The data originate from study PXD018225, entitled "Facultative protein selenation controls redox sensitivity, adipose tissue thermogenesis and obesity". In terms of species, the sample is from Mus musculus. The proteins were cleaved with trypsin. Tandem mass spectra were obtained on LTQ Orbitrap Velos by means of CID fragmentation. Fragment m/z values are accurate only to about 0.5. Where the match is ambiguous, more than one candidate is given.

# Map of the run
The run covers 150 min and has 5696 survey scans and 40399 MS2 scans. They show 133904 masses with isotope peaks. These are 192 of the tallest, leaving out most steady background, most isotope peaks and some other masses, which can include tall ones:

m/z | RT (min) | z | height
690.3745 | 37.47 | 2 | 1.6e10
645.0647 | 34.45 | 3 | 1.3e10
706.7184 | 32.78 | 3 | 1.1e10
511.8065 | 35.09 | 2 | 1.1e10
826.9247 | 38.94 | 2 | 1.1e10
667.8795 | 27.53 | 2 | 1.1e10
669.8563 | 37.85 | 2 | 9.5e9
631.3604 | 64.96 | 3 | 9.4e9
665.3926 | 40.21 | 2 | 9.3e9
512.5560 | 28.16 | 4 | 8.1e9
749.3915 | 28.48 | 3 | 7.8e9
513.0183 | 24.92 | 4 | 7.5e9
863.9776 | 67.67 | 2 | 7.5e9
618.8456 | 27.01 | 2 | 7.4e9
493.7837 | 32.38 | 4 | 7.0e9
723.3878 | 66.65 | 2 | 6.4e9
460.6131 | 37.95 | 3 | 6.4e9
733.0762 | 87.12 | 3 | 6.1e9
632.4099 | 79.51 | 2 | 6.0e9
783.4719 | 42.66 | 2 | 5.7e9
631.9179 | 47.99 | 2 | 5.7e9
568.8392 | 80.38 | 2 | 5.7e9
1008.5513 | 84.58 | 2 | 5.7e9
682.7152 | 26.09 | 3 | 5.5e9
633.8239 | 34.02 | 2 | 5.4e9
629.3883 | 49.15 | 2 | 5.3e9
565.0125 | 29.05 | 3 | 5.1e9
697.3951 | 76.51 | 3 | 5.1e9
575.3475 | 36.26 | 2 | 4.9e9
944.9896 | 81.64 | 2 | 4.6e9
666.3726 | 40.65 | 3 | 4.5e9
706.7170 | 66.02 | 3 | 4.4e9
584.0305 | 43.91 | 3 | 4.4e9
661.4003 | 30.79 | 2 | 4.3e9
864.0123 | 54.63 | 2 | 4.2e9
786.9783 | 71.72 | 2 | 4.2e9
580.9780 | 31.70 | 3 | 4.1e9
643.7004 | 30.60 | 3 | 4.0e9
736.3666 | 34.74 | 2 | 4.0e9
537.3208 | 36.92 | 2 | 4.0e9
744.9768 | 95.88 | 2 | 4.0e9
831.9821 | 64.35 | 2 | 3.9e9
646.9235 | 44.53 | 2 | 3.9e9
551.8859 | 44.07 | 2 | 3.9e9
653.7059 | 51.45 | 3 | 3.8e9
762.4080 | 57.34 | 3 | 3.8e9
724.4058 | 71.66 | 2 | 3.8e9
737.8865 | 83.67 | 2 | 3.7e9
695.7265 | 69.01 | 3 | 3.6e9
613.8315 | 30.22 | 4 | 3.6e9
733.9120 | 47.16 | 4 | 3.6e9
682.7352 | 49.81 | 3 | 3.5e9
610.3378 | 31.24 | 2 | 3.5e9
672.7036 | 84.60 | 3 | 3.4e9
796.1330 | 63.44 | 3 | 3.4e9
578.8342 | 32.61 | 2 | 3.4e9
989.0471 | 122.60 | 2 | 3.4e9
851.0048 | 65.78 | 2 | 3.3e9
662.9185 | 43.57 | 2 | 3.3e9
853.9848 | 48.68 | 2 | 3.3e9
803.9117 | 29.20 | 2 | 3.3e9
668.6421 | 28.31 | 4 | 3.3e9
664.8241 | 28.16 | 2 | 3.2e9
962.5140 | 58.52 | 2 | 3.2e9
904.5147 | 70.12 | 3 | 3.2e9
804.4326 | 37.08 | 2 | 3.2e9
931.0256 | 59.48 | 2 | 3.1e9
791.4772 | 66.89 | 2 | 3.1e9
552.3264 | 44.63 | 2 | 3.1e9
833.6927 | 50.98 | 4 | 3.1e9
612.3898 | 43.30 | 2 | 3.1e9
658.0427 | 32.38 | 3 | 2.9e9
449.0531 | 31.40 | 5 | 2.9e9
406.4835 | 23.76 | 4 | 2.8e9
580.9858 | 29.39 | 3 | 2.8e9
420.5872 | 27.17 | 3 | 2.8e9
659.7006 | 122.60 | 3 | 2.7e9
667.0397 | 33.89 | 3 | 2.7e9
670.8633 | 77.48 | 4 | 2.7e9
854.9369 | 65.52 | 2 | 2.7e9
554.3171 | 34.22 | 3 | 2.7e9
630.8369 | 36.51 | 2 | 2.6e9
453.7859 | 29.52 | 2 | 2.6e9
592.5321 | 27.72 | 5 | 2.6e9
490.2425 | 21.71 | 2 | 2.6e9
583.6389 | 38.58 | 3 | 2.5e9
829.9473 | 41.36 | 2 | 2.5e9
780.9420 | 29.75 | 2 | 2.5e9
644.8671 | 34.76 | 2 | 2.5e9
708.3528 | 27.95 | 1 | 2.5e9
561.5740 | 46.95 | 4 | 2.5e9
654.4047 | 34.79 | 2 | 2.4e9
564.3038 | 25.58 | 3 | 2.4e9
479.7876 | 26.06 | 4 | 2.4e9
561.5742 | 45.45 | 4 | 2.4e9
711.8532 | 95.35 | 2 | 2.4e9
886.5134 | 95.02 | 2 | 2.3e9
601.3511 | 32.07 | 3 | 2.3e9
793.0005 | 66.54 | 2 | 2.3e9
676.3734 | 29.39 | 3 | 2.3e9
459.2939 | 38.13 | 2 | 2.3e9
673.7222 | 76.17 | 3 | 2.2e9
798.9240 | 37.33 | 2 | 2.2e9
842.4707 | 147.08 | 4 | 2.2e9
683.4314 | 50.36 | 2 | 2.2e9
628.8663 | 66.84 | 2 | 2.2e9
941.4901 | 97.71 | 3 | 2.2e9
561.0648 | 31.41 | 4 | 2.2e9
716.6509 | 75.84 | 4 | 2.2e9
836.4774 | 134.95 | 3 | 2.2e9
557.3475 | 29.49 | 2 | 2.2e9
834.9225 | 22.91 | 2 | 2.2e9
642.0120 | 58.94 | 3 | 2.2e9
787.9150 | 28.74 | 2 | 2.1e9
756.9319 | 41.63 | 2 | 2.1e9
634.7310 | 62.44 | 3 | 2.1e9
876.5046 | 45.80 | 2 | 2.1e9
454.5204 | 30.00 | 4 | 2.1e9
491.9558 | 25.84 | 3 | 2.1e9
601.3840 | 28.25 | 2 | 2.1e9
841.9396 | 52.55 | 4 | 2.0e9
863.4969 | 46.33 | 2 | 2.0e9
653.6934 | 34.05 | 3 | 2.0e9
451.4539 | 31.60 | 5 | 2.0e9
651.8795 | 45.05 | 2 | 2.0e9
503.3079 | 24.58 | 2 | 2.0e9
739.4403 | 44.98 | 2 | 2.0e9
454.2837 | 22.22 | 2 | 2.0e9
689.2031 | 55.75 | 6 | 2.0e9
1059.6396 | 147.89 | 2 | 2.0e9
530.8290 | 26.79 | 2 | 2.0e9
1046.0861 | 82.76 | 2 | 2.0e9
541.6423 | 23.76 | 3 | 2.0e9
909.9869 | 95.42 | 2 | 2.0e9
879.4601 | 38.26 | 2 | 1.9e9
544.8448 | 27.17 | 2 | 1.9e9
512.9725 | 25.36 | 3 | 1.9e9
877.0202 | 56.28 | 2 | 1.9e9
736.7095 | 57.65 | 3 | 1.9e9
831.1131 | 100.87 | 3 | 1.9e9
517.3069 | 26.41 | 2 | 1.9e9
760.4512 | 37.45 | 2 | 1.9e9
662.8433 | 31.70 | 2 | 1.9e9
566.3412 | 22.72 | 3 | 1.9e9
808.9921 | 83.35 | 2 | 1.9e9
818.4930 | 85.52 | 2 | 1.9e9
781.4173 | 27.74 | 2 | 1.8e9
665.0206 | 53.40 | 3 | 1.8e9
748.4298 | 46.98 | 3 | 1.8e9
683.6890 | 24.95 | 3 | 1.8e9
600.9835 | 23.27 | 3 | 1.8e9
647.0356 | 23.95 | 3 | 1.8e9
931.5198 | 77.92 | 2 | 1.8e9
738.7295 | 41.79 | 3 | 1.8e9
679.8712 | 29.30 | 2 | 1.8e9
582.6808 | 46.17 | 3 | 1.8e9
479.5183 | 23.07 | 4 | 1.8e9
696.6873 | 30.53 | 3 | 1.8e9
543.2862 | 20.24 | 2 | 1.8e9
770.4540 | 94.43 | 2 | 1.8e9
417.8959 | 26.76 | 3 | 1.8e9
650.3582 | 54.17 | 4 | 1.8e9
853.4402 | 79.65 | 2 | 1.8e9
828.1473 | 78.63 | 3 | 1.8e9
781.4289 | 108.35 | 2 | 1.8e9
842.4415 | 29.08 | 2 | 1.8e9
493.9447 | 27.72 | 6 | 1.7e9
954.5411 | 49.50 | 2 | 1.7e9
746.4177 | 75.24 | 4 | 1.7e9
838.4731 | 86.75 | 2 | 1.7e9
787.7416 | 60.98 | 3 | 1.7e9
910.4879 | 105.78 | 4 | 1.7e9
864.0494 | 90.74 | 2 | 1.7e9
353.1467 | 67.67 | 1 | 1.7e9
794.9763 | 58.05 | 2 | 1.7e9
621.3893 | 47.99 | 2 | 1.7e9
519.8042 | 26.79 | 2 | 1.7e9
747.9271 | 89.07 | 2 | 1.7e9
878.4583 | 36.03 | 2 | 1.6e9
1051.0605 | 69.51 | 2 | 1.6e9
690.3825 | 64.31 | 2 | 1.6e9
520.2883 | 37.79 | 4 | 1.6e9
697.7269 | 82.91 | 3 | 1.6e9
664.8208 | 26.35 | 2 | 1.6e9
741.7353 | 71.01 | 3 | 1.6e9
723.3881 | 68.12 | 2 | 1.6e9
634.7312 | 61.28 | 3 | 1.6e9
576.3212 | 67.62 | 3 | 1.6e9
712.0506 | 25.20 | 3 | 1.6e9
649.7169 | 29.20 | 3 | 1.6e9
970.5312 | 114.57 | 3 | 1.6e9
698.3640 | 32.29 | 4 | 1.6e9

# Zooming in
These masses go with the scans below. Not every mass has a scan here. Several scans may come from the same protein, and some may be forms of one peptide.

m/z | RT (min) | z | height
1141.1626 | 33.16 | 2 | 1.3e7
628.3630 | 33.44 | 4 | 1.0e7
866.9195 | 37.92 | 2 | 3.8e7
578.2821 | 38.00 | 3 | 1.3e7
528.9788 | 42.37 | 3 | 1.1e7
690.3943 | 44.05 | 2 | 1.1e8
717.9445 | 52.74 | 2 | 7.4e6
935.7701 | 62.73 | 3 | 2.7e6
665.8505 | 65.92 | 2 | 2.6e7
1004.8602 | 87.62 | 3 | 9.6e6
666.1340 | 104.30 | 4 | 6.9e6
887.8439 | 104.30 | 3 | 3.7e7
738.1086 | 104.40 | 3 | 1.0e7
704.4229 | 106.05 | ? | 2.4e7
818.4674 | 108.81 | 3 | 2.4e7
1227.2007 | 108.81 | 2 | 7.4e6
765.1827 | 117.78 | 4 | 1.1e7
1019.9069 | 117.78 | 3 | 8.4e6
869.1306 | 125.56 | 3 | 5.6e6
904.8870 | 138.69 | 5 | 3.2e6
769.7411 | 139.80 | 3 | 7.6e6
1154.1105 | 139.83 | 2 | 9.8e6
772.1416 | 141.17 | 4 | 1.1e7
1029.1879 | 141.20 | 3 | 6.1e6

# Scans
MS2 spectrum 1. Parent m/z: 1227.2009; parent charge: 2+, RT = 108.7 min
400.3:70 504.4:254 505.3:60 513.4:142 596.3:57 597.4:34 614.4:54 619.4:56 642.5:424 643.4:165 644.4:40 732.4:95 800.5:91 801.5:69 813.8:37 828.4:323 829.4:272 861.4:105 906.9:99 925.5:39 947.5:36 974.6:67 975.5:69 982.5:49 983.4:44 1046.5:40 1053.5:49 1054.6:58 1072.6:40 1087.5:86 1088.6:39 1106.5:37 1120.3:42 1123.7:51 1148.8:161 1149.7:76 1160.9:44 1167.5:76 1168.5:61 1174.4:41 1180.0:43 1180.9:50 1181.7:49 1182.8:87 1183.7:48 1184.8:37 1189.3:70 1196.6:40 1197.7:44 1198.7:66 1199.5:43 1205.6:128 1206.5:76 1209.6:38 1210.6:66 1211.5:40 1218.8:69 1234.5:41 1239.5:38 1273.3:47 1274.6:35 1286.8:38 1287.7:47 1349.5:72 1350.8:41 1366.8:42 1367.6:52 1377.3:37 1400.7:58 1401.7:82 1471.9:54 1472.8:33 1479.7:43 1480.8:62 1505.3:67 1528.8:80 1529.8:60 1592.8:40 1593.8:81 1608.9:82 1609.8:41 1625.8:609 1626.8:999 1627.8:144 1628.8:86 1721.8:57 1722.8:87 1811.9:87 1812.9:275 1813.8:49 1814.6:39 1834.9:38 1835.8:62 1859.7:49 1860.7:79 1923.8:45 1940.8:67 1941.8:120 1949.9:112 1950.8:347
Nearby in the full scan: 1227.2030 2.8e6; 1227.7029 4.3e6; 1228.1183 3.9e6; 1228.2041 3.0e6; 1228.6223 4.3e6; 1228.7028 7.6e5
Peptide call: [TMT6plex]-VAIEWPGANAQLLEIDQK[TMT6plex], probability 99%
Source protein: Engulfment and cell motility protein 2 (Elmo2, Q8BHL5)
Peak labels: b2 = 400.3 | y2 = 504.4 | y2+i = 505.3 | b3 = 513.4 | a4 = 614.4 | y3 = 619.4 | b4 = 642.5 | b4+i = 643.4 | y4 = 732.4 | a5 = 800.5 | b5 = 828.4 | y5 = 861.4 | y14^2 = 906.9 | b6 = 925.5 | y6 = 974.6 | b7 = 982.5 | b8 = 1053.5 | y7 = 1087.5 | y7+i = 1088.6 | b9 = 1167.5 | b9+i = 1168.5 | y8-18 = 1197.7 | y8-17 = 1198.7 | y8-17+i = 1199.5 | a10 = 1210.6 | y9 = 1286.8 | b11 = 1366.8 | y10 = 1400.7 | b12 = 1479.7 | y12 = 1528.8 | y12+i = 1529.8 | b13 = 1592.8 | y13-17 = 1608.9 | y13-17+i = 1609.8 | y13 = 1625.8 | b14 = 1721.8 | y14 = 1811.9 | b15 = 1834.9 | b16 = 1949.9

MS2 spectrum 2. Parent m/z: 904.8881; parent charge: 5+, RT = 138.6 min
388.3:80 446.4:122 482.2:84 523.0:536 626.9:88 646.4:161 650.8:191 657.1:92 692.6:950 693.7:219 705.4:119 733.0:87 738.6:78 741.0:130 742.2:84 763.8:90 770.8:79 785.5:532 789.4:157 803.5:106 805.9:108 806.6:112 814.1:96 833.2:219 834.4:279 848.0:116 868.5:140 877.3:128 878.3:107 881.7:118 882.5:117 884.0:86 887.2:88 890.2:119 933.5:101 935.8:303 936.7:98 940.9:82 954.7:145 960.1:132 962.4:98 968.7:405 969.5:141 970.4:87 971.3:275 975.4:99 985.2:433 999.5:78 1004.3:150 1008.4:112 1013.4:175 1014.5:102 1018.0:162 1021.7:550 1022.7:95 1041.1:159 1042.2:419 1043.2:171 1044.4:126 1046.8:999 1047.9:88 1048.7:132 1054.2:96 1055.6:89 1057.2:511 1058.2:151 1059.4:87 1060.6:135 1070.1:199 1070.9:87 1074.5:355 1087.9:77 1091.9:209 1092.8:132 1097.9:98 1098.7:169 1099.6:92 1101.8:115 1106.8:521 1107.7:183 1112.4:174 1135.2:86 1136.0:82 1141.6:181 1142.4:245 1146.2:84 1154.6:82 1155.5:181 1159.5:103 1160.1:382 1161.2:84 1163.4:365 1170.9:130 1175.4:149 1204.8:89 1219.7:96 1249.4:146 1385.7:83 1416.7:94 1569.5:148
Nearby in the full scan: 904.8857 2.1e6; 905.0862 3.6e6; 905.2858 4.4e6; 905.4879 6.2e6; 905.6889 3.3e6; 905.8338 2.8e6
Peptide call: [TMT6plex]-YRPEPGDGPGGAPPSAEAFLLVATAYETLK[TMT6plex]DEETRK[TMT6plex], probability 99%
Source protein: DnaJ homolog subfamily C member 25 (Dnajc25, A2ALW5)
Peak labels: b4^2 = 388.3 | y5^2 = 446.4 | b7^2 = 523.0 | b3 = 646.4 | b11^2 = 657.1 | b12^2 = 692.6 | b13^2 = 741.0 | b14^2 or y9^2 = 789.4 | b15^2 = 833.2 | b16^2 = 868.5 | y11^2 = 935.8 | b18^2 = 968.7 | y12^2 = 971.3 | y13^2 = 1021.7 | b19^2 = 1042.2 | y24^3 = 1046.8 | y14^2 = 1057.2 | b20^2 = 1098.7 | y15^2 = 1106.8 | y29^3 = 1160.1 | y16^2 = 1163.4 | b22^2 = 1204.8 | y24^2 = 1569.5

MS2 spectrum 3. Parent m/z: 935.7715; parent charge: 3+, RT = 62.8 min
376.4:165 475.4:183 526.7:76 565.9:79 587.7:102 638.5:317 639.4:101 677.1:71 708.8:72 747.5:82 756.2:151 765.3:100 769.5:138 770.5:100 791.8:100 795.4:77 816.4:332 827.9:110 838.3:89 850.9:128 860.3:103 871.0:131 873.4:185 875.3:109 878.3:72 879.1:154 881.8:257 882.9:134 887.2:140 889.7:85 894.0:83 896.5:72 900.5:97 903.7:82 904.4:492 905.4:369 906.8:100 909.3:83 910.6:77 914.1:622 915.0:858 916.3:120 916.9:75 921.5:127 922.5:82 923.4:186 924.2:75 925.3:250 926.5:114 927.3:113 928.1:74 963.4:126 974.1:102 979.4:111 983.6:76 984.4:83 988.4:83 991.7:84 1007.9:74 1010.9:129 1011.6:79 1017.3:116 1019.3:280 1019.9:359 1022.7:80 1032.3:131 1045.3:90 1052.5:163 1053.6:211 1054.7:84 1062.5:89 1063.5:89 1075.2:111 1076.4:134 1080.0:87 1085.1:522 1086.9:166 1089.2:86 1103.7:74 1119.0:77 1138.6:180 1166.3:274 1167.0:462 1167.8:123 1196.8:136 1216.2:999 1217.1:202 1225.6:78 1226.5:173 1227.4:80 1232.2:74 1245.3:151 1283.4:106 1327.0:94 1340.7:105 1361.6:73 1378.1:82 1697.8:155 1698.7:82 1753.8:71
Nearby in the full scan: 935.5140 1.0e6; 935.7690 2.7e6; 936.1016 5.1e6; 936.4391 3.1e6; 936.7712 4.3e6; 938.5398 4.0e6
Peptide call: [Acetyl]-MDGEEK[TMT6plex]TYGGC[Nethylmaleimide]EGPDAMYVK[TMT6plex], probability 99%
Source protein: Elongin-C (Eloc, P83940)
Peak labels: y1 = 376.4 | y2 = 475.4 | y7^2 = 526.7 | y3 = 638.5 | y3+i = 639.4 | y4 = 769.5 | y19^3 = 878.3 | y14-18^2 = 914.1 | b14-18^2 = 916.9 | b15^2 = 983.6 | b16^2 = 1019.3 | b7 = 1062.5 | y16^2 or b18^2 = 1166.3 | b8 = 1225.6 | b13 = 1753.8

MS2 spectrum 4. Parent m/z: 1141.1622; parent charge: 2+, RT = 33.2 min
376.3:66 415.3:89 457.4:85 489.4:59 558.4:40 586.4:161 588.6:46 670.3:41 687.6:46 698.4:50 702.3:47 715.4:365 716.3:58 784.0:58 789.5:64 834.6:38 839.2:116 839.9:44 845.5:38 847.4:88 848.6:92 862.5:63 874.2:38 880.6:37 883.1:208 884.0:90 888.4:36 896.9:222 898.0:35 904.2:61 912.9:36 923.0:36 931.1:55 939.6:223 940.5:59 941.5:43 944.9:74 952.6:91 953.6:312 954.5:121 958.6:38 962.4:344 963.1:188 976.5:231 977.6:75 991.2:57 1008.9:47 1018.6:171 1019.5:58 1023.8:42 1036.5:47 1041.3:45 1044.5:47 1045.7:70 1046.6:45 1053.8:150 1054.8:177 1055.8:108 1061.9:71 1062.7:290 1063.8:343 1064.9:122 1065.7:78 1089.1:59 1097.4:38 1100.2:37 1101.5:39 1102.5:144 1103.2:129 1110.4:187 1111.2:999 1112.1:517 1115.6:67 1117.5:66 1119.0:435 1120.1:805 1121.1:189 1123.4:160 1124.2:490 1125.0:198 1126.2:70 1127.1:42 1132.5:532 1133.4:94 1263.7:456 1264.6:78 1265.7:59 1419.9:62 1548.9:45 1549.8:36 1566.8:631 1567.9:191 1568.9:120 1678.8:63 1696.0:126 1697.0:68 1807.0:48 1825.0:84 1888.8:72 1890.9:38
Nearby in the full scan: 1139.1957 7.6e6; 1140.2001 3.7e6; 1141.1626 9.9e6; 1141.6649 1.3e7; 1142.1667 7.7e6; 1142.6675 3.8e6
Peptide call: [TMT6plex]-AREEFRPTIYSNVIK[TMT6plex], probability 99%
Source protein: Guanine nucleotide-binding protein subunit alpha-13 (Gna13, P27601)
Peak labels: y1 = 376.3 | b2 = 457.4 | y2 = 489.4 | b3 = 586.4 | b4-17 = 698.4 | y4 = 702.3 | b4 = 715.4 | b4+i = 716.3 | y11^2 = 784.0 | y5 = 789.5 | a5 = 834.6 | b5-17 = 845.5 | b12^2 = 847.4 | y12^2 = 848.6 | b5 = 862.5 | b13^2 = 896.9 | y6 = 952.6 | b14^2 = 953.6 | y14^2 = 991.2 | b6 = 1018.6 | b6+i = 1019.5 | y7 = 1065.7 | b7 = 1115.6 | parent-18^2 = 1132.5 | y9 = 1263.7 | y9+i = 1264.6 | y10 = 1419.9 | y11-18 = 1548.9 | y11 = 1566.8 | y11+i = 1567.9 | y12-17 = 1678.8 | y12 = 1696.0 | y12+i = 1697.0 | y13-18 = 1807.0 | y13 = 1825.0

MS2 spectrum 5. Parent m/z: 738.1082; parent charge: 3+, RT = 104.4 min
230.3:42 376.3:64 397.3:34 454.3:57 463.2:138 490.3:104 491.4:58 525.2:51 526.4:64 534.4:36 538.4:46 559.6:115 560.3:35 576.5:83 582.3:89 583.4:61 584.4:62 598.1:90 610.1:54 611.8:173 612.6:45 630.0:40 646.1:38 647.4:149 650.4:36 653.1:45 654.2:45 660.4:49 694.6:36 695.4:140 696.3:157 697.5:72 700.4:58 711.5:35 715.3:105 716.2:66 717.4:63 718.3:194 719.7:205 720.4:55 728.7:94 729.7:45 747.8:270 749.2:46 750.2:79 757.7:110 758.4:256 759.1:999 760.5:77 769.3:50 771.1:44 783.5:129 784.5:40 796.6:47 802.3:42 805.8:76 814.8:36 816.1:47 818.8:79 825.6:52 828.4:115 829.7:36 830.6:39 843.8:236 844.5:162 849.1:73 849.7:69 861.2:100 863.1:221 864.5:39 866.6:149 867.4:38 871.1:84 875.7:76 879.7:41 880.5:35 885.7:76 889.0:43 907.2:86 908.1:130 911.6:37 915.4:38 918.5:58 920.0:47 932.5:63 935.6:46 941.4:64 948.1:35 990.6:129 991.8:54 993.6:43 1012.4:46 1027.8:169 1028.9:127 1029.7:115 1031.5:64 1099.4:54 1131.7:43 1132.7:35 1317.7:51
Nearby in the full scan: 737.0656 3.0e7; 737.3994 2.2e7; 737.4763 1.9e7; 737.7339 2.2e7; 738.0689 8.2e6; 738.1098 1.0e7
Peptide call: [TMT6plex]-LEMDK[TMT6plex]FPFVALSK[TMT6plex], probability 99%
Source protein: Alkaline phosphatase, tissue-nonspecific isozyme (Alpl, P09242)
Peak labels: y1 = 376.3 | y2 = 463.2 | y3 = 576.5 | b6^2 = 611.8 | y4 = 647.4 | b7^2 = 660.4 | b4 = 718.3 | y9^2 = 747.8 | b9^2 = 783.5 | b11-18^2 = 866.6 | y11^2 = 871.1 | y12^2 = 935.6 | y7 = 990.6

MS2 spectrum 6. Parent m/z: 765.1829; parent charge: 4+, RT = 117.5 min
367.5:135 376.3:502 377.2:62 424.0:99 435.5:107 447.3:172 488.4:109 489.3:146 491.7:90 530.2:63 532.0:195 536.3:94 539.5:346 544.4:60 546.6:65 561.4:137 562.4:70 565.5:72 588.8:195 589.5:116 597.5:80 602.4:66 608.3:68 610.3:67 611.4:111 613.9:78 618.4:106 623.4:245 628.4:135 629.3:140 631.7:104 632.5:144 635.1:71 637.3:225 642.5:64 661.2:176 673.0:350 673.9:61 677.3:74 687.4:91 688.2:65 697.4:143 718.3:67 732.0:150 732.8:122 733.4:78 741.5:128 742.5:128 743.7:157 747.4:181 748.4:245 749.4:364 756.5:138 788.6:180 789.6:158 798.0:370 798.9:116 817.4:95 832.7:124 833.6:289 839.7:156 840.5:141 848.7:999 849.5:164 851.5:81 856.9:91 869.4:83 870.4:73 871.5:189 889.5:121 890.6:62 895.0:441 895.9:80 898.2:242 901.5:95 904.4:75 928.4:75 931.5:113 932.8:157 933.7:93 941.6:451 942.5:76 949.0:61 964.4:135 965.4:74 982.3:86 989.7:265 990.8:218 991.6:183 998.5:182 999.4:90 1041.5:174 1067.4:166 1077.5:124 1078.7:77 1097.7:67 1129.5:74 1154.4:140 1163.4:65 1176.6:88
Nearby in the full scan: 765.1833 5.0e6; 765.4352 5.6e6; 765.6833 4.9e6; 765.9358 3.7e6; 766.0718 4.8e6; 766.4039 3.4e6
Peptide call: [TMT6plex]-MLGGNDFLVSVTNSMTVSELK[TMT6plex]K[TMT6plex], probability 99%
Source protein: Ubiquitin-like protein ISG15 (Isg15, Q64339)
Peak labels: y1 = 376.3 | y1+i = 377.2 | b8^2 = 539.5 | b11-18^2 = 673.0 | y2 = 733.4 | y10^2 = 798.0 | b6 = 817.4 | y11^2 = 848.7 | y12^2 = 898.2 | y13^2 = 941.6 | b16^2 = 949.0 | b7 = 964.4 | b7+i = 965.4 | b17^2 = 998.5 | b8 = 1077.5 | b19-18^2 = 1097.7 | b20^2 = 1163.4 | b9 = 1176.6

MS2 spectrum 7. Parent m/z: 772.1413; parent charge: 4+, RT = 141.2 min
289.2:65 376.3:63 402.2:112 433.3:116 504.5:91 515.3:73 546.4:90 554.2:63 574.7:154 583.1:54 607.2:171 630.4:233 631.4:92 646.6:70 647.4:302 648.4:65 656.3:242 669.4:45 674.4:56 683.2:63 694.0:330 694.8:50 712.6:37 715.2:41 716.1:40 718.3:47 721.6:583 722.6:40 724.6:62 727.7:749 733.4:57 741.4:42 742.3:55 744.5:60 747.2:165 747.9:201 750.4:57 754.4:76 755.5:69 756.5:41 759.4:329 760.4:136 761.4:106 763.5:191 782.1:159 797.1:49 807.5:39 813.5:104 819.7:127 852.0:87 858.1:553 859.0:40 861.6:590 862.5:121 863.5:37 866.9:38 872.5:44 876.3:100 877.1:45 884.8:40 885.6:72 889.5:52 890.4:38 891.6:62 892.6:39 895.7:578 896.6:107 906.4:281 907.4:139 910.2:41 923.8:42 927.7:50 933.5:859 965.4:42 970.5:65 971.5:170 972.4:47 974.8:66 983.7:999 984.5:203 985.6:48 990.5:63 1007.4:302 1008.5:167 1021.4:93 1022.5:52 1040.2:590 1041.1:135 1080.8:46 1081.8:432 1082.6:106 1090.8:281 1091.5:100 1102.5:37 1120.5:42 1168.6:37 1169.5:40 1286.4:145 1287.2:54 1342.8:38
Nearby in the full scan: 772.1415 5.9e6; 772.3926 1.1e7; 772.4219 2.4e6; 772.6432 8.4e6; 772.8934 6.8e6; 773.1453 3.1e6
Peptide call: [TMT6plex]-HLAEFTHVEAEC[Nethylmaleimide]PFLTFEDLLNR, probability 99%
Source protein: Asparagine--tRNA ligase, cytoplasmic (Nars1, Q8BP47)
Peak labels: y2 = 289.2 | y3 = 402.2 | y8^2 = 504.5 | y4 = 515.3 | b12^3 = 574.7 | b13^3 = 607.2 | y5 = 630.4 | y5+i = 631.4 | b9^2 = 647.4 | b14^3 = 656.3 | b15^3 = 694.0 | b16^3 = 727.7 | y6-18 = 741.4 | y6-17 = 742.3 | b11^2 = 747.2 | y6 = 759.4 | y6+i = 760.4 | b18^3 = 819.7 | b19^3 = 858.1 | y13^2 or b12^2 = 861.6 | b20^3 = 895.7 | y7 = 906.4 | y7+i = 907.4 | b21^3 = 933.5 | b22^3 = 971.5 | b14^2 = 983.7 | y8-17 = 990.5 | y8 = 1007.4 | y8+i = 1008.5 | b15^2 = 1040.2 | b16-18^2 = 1081.8 | b16^2 = 1090.8 | y9-18 = 1102.5 | y9 = 1120.5 | b19^2 = 1286.4 | b20^2 = 1342.8

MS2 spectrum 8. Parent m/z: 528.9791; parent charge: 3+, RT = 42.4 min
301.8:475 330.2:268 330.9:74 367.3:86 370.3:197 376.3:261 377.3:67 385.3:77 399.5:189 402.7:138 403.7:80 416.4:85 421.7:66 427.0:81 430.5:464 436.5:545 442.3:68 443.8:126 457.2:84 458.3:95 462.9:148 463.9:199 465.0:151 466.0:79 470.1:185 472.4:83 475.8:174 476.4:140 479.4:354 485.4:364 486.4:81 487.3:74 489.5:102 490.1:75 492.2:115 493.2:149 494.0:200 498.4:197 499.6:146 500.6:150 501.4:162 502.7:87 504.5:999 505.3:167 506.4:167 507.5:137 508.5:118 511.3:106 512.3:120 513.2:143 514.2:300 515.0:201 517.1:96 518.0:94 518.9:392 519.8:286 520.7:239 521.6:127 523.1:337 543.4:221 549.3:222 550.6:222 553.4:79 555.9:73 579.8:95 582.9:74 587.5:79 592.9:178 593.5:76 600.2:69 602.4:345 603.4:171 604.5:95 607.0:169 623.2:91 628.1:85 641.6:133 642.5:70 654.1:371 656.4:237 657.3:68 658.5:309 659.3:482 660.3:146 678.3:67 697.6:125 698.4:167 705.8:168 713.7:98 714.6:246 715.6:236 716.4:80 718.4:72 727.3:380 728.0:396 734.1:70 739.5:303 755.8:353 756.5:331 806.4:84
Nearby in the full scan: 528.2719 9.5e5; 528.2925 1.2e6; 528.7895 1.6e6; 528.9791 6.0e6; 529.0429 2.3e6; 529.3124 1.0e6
Peptide call: not identified

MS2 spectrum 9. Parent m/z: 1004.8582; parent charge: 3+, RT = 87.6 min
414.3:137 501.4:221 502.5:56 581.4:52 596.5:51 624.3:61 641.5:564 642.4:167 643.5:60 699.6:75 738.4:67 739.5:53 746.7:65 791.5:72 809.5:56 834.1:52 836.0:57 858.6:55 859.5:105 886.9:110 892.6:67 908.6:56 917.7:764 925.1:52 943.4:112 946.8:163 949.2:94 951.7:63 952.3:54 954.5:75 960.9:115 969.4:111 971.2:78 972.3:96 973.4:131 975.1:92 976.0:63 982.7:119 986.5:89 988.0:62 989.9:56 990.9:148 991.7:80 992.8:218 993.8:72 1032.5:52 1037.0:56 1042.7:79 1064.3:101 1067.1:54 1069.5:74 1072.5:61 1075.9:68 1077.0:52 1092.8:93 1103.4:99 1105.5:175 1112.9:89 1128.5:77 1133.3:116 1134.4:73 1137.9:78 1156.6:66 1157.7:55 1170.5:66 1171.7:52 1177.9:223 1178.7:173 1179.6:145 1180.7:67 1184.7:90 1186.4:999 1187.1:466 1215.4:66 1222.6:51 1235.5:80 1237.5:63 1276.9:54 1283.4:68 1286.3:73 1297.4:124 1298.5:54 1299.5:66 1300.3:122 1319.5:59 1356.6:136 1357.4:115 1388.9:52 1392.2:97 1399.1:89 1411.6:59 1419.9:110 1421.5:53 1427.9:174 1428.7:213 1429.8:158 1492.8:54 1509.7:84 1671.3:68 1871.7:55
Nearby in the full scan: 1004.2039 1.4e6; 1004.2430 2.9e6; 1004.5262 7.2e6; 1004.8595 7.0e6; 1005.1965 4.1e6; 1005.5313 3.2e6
Peptide call: unknown

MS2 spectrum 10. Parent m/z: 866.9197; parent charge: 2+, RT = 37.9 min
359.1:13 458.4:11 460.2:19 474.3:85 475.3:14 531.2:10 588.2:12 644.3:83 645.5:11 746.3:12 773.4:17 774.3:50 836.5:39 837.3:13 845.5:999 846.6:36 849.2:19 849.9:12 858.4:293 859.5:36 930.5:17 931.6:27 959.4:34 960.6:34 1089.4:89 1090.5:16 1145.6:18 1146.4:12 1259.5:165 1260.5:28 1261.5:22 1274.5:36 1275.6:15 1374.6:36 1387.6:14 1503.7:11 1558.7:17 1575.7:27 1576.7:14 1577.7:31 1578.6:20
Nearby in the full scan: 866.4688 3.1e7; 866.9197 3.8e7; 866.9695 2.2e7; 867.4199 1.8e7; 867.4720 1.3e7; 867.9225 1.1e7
Peptide call: [TMT6plex]-EDGGWWEGQINGR, probability 99%
Source protein: SH3 domain-containing kinase-binding protein 1 (Sh3kbp1, Q8R550)
Peak labels: b2 = 474.3 | b2+i = 475.3 | b3 = 531.2 | y6 = 644.3 | y6+i = 645.5 | b5 = 774.3 | y8 = 959.4 | b6 = 960.6 | b7 = 1089.4 | b7+i = 1090.5 | y11 = 1259.5 | y11+i = 1260.5 | b9 = 1274.5 | b9+i = 1275.6 | y12 = 1374.6 | b10 = 1387.6 | b12 = 1558.7

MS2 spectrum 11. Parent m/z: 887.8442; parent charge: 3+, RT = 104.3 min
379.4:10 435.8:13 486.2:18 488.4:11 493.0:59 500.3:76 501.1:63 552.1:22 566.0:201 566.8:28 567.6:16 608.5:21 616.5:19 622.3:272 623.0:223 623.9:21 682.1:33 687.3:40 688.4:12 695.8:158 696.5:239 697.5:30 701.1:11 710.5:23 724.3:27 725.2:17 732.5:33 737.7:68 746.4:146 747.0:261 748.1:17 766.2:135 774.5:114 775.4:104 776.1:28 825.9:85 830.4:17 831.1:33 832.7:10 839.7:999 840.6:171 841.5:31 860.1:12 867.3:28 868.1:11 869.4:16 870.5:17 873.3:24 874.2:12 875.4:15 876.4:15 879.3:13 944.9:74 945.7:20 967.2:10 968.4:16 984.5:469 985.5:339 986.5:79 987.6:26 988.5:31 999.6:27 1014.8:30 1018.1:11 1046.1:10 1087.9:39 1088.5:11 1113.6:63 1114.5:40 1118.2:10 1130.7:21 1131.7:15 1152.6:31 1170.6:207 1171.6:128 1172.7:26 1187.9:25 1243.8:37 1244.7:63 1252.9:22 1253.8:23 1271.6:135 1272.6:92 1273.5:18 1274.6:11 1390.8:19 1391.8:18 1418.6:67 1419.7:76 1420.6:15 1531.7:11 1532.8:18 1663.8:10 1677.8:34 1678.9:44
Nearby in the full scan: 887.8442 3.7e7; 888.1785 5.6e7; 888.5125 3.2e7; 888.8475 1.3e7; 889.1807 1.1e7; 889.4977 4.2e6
Peptide call: [TMT6plex]-K[TMT6plex]VALEMLFTGEPISAQEALR, probability 99%
Source protein: Enoyl-CoA hydratase domain-containing protein 3, mitochondrial (Echdc3, Q9D7J9)
Peak labels: b5^2 = 500.3 | b6^2 = 566.0 | b7^2 = 622.3 | y6 = 687.3 | y6+i = 688.4 | b8^2 = 695.8 | b9^2 = 746.4 | b10-18^2 or y14^2 = 766.2 | b11^2 = 839.7 | y9 = 984.5 | y9+i = 985.5 | b5 = 999.6 | b16^2 = 1087.9 | y10 = 1113.6 | y10+i = 1114.5 | b6 = 1130.7 | b6+i = 1131.7 | y11 = 1170.6 | y11+i = 1171.6 | b18^2 = 1187.9 | b7 = 1243.8 | y12 = 1271.6 | y12+i = 1272.6 | y13 = 1418.6 | b11 = 1677.8

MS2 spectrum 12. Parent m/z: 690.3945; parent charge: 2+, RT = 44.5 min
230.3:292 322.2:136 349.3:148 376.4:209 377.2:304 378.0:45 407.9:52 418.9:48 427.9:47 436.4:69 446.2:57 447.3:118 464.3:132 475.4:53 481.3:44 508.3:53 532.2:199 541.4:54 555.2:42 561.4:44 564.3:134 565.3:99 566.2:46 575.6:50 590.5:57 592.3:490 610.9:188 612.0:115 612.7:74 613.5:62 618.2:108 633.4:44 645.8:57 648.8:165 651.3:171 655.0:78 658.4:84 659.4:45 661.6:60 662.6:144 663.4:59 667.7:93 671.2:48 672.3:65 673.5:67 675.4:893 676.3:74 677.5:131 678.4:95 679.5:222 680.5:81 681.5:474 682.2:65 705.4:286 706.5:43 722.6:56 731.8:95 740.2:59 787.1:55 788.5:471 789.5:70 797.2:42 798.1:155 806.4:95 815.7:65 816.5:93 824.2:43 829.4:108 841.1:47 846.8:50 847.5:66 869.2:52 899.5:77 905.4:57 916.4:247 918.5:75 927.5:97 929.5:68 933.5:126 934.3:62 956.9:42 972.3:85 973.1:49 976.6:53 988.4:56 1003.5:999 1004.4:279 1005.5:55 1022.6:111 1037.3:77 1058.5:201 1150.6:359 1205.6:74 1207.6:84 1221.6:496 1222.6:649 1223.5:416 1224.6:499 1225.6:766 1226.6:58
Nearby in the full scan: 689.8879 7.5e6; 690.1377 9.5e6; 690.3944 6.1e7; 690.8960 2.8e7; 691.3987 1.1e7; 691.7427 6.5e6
Peptide call: [TMT6plex]-FSQIC[Nethylmaleimide]AK[TMT6plex], probability 99%
Source protein: ATP synthase F(1) complex subunit epsilon, mitochondrial (Atp5f1e, P56382)
Peak labels: a1 = 349.3 | y1 = 376.4 | b1 = 377.2 | b2-18 = 446.2 | y2 = 447.3 | b2 = 464.3 | a3 = 564.3 | b3 = 592.3 | y3-17 = 658.4 | y3-17+i = 659.4 | y3 = 675.4 | y3+i = 676.3 | parent-18^2 = 681.5 | b4 = 705.4 | b4+i = 706.5 | y4 = 788.5 | y4+i = 789.5 | y5-17 = 899.5 | y5 = 916.4 | b5 = 933.5 | b5+i = 934.3 | y6 = 1003.5

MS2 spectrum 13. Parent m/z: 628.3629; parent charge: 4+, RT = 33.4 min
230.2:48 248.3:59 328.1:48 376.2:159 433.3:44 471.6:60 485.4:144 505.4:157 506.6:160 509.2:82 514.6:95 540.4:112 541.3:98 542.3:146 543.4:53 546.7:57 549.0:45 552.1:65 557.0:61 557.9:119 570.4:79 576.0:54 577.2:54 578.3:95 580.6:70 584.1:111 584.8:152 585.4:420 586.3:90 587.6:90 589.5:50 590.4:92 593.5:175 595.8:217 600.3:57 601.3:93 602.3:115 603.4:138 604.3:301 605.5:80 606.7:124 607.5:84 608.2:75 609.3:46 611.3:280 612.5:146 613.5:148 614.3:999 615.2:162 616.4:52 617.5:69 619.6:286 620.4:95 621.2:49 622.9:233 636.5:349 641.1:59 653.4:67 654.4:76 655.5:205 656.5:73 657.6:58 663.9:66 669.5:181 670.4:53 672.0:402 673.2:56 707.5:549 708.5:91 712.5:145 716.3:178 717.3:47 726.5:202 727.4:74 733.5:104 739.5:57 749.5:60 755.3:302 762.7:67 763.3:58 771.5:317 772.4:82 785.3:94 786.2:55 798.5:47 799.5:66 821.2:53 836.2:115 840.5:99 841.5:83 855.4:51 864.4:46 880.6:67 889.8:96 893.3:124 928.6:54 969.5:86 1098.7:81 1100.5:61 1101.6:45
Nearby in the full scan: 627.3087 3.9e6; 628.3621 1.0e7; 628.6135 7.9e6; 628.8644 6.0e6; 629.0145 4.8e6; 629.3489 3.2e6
Peptide call: no confident match

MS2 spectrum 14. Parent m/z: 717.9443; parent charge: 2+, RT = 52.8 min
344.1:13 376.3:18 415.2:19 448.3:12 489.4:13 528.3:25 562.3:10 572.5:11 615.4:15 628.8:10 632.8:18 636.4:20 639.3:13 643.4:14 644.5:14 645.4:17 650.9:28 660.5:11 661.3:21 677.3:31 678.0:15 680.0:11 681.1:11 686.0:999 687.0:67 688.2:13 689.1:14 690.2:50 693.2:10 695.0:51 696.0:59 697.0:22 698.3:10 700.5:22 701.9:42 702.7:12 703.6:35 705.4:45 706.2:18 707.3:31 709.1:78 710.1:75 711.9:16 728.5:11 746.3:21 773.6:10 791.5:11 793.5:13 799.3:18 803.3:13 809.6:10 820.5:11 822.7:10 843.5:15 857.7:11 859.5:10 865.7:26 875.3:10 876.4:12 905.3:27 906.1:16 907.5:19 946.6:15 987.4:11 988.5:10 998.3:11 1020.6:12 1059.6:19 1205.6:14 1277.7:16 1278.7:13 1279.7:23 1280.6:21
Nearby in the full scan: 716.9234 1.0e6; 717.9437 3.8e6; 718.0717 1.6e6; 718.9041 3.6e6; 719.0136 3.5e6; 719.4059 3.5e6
Peptide call: [TMT6plex]-NALSLAM[Oxidation]LK[TMT6plex], probability 90%
Source protein: Enoyl-CoA hydratase domain-containing protein 3, mitochondrial (Echdc3, Q9D7J9)
Peak labels: b3 = 528.3 | y3 = 636.4 | a5 = 700.5 | y4 = 707.3 | parent-18^2 = 709.1

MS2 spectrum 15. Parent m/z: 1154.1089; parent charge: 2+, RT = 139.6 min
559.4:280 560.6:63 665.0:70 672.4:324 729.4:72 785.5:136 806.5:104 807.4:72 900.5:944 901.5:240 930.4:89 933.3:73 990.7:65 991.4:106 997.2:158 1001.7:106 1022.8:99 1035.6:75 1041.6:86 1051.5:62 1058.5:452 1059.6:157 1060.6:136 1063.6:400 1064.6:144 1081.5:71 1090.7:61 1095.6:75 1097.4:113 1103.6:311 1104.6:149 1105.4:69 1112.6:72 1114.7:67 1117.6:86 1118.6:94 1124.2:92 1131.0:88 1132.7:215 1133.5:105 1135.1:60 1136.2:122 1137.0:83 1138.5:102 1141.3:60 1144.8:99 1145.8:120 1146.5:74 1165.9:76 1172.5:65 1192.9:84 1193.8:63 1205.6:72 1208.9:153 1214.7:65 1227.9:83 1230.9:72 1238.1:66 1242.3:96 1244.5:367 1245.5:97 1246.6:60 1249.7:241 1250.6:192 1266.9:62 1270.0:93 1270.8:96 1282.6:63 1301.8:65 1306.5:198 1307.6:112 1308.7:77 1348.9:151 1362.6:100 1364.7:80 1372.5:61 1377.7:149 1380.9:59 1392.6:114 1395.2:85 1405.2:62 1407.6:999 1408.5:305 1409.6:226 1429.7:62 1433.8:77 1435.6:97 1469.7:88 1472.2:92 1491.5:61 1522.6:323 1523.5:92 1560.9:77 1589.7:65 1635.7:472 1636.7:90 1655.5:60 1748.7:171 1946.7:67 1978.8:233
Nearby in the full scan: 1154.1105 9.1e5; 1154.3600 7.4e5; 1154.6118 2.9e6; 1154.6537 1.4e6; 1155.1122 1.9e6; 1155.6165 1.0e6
Peptide call: [TMT6plex]-VTEILDYWGANSGPLTWR, probability 99%
Source protein: Conserved oligomeric Golgi complex subunit 4 (Cog4, Q8R1U1)
Peak labels: b3 = 559.4 | b3+i = 560.6 | y5 or b4 = 672.4 | y6 = 729.4 | b5 = 785.5 | b6 = 900.5 | b6+i = 901.5 | y8 = 930.4 | a7 = 1035.6 | y10 = 1058.5 | y10+i = 1059.6 | b7 = 1063.6 | b7+i = 1064.6 | y11 = 1244.5 | y11+i = 1245.5 | b8 = 1249.7 | b8+i = 1250.6 | b9 = 1306.5 | b9+i = 1307.6 | b10 = 1377.7 | y12 = 1407.6 | y12+i = 1408.5 | y13 = 1522.6 | y13+i = 1523.5 | b12-18 = 1560.9 | y14 = 1635.7 | y14+i = 1636.7 | y15 = 1748.7 | y17 = 1978.8

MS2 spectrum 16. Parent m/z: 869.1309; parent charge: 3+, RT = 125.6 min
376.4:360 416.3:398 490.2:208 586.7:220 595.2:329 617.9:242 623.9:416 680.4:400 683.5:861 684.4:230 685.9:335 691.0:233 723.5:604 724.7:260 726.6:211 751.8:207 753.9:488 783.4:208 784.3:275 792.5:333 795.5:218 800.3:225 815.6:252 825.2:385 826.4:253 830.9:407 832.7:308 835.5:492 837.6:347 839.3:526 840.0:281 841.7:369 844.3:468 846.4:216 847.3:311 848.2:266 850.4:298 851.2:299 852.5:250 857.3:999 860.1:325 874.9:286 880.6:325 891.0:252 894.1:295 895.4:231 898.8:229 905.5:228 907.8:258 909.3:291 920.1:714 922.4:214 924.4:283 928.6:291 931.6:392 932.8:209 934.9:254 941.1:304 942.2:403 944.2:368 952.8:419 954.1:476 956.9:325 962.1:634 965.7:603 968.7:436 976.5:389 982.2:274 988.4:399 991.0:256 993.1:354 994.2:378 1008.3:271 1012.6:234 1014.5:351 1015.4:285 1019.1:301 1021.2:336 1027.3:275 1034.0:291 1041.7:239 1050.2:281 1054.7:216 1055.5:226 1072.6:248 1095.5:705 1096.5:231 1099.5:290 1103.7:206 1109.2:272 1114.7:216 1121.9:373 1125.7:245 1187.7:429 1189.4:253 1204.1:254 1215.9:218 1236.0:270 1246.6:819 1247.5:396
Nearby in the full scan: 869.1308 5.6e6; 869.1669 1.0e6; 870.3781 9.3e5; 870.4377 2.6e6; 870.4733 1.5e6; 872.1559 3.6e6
Peptide call: [TMT6plex]-SSFATPGVNVGLFC[Nethylmaleimide]STPAVALGR, probability 90%
Source protein: Enoyl-CoA hydratase domain-containing protein 3, mitochondrial (Echdc3, Q9D7J9)
Peak labels: a2 = 376.4 | y4 = 416.3 | y11^2 or b11^2 = 623.9 | y12^2 or b12^2 = 680.4 | y7 = 683.5 | y7+i = 684.4 | b5 = 723.5 | b5+i = 724.7 | b13^2 = 753.9 | y15^2 = 815.6 | y18^2 = 942.2 | b16^2 = 962.1 | b8 = 976.5 | b19^2 = 1095.5 | y10 = 1099.5 | b21^2 = 1187.7 | y11 = 1246.6 | y11+i = 1247.5

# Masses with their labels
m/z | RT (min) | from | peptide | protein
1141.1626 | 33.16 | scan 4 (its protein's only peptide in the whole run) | [TMT6plex]-AREEFRPTIYSNVIK[TMT6plex] | Gna13 (rests on one peptide)
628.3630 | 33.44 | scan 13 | not assigned | -
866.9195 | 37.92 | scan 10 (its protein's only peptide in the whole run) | [TMT6plex]-EDGGWWEGQINGR | Sh3kbp1 (rests on one peptide)
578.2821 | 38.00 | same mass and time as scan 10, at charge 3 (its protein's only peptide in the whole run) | [TMT6plex]-EDGGWWEGQINGR | Sh3kbp1 (rests on one peptide)
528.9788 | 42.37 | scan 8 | not assigned | -
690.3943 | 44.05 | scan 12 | [TMT6plex]-FSQIC[Nethylmaleimide]AK[TMT6plex] | Atp5f1e
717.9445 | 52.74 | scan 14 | [TMT6plex]-NALSLAM[Oxidation]LK[TMT6plex] | Echdc3
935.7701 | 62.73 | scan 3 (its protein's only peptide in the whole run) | [Acetyl]-MDGEEK[TMT6plex]TYGGC[Nethylmaleimide]EGPDAMYVK[TMT6plex] | Eloc (rests on one peptide)
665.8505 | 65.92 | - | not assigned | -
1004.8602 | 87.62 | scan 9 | not assigned | -
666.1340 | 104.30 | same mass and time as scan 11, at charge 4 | [TMT6plex]-K[TMT6plex]VALEMLFTGEPISAQEALR | Echdc3
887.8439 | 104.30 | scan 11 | [TMT6plex]-K[TMT6plex]VALEMLFTGEPISAQEALR | Echdc3
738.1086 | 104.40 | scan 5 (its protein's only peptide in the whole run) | [TMT6plex]-LEMDK[TMT6plex]FPFVALSK[TMT6plex] | Alpl (rests on one peptide)
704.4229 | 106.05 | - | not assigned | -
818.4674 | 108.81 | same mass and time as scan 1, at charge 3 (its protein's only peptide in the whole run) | [TMT6plex]-VAIEWPGANAQLLEIDQK[TMT6plex] | Elmo2 (rests on one peptide)
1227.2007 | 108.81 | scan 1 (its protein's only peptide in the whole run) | [TMT6plex]-VAIEWPGANAQLLEIDQK[TMT6plex] | Elmo2 (rests on one peptide)
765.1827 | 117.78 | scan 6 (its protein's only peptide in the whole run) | [TMT6plex]-MLGGNDFLVSVTNSMTVSELK[TMT6plex]K[TMT6plex] | Isg15 (rests on one peptide)
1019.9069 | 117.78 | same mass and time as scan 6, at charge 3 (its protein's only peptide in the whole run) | [TMT6plex]-MLGGNDFLVSVTNSMTVSELK[TMT6plex]K[TMT6plex] | Isg15 (rests on one peptide)
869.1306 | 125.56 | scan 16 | [TMT6plex]-SSFATPGVNVGLFC[Nethylmaleimide]STPAVALGR | Echdc3
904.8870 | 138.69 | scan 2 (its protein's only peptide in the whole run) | [TMT6plex]-YRPEPGDGPGGAPPSAEAFLLVATAYETLK[TMT6plex]DEETRK[TMT6plex] | Dnajc25 (rests on one peptide)
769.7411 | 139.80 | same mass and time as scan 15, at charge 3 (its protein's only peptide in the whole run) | [TMT6plex]-VTEILDYWGANSGPLTWR | Cog4 (rests on one peptide)
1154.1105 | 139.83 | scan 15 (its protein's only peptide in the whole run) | [TMT6plex]-VTEILDYWGANSGPLTWR | Cog4 (rests on one peptide)
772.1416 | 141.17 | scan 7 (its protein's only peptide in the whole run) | [TMT6plex]-HLAEFTHVEAEC[Nethylmaleimide]PFLTFEDLLNR | Nars1 (rests on one peptide)
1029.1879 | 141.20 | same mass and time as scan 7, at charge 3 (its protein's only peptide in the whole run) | [TMT6plex]-HLAEFTHVEAEC[Nethylmaleimide]PFLTFEDLLNR | Nars1 (rests on one peptide)

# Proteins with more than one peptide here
- Scans 11, 14 and 16: 3 peptides of Enoyl-CoA hydratase domain-containing protein 3, mitochondrial (Echdc3, Q9D7J9). These scans cover residues 68-76, 170-192 and 197-216 of its 300 residues.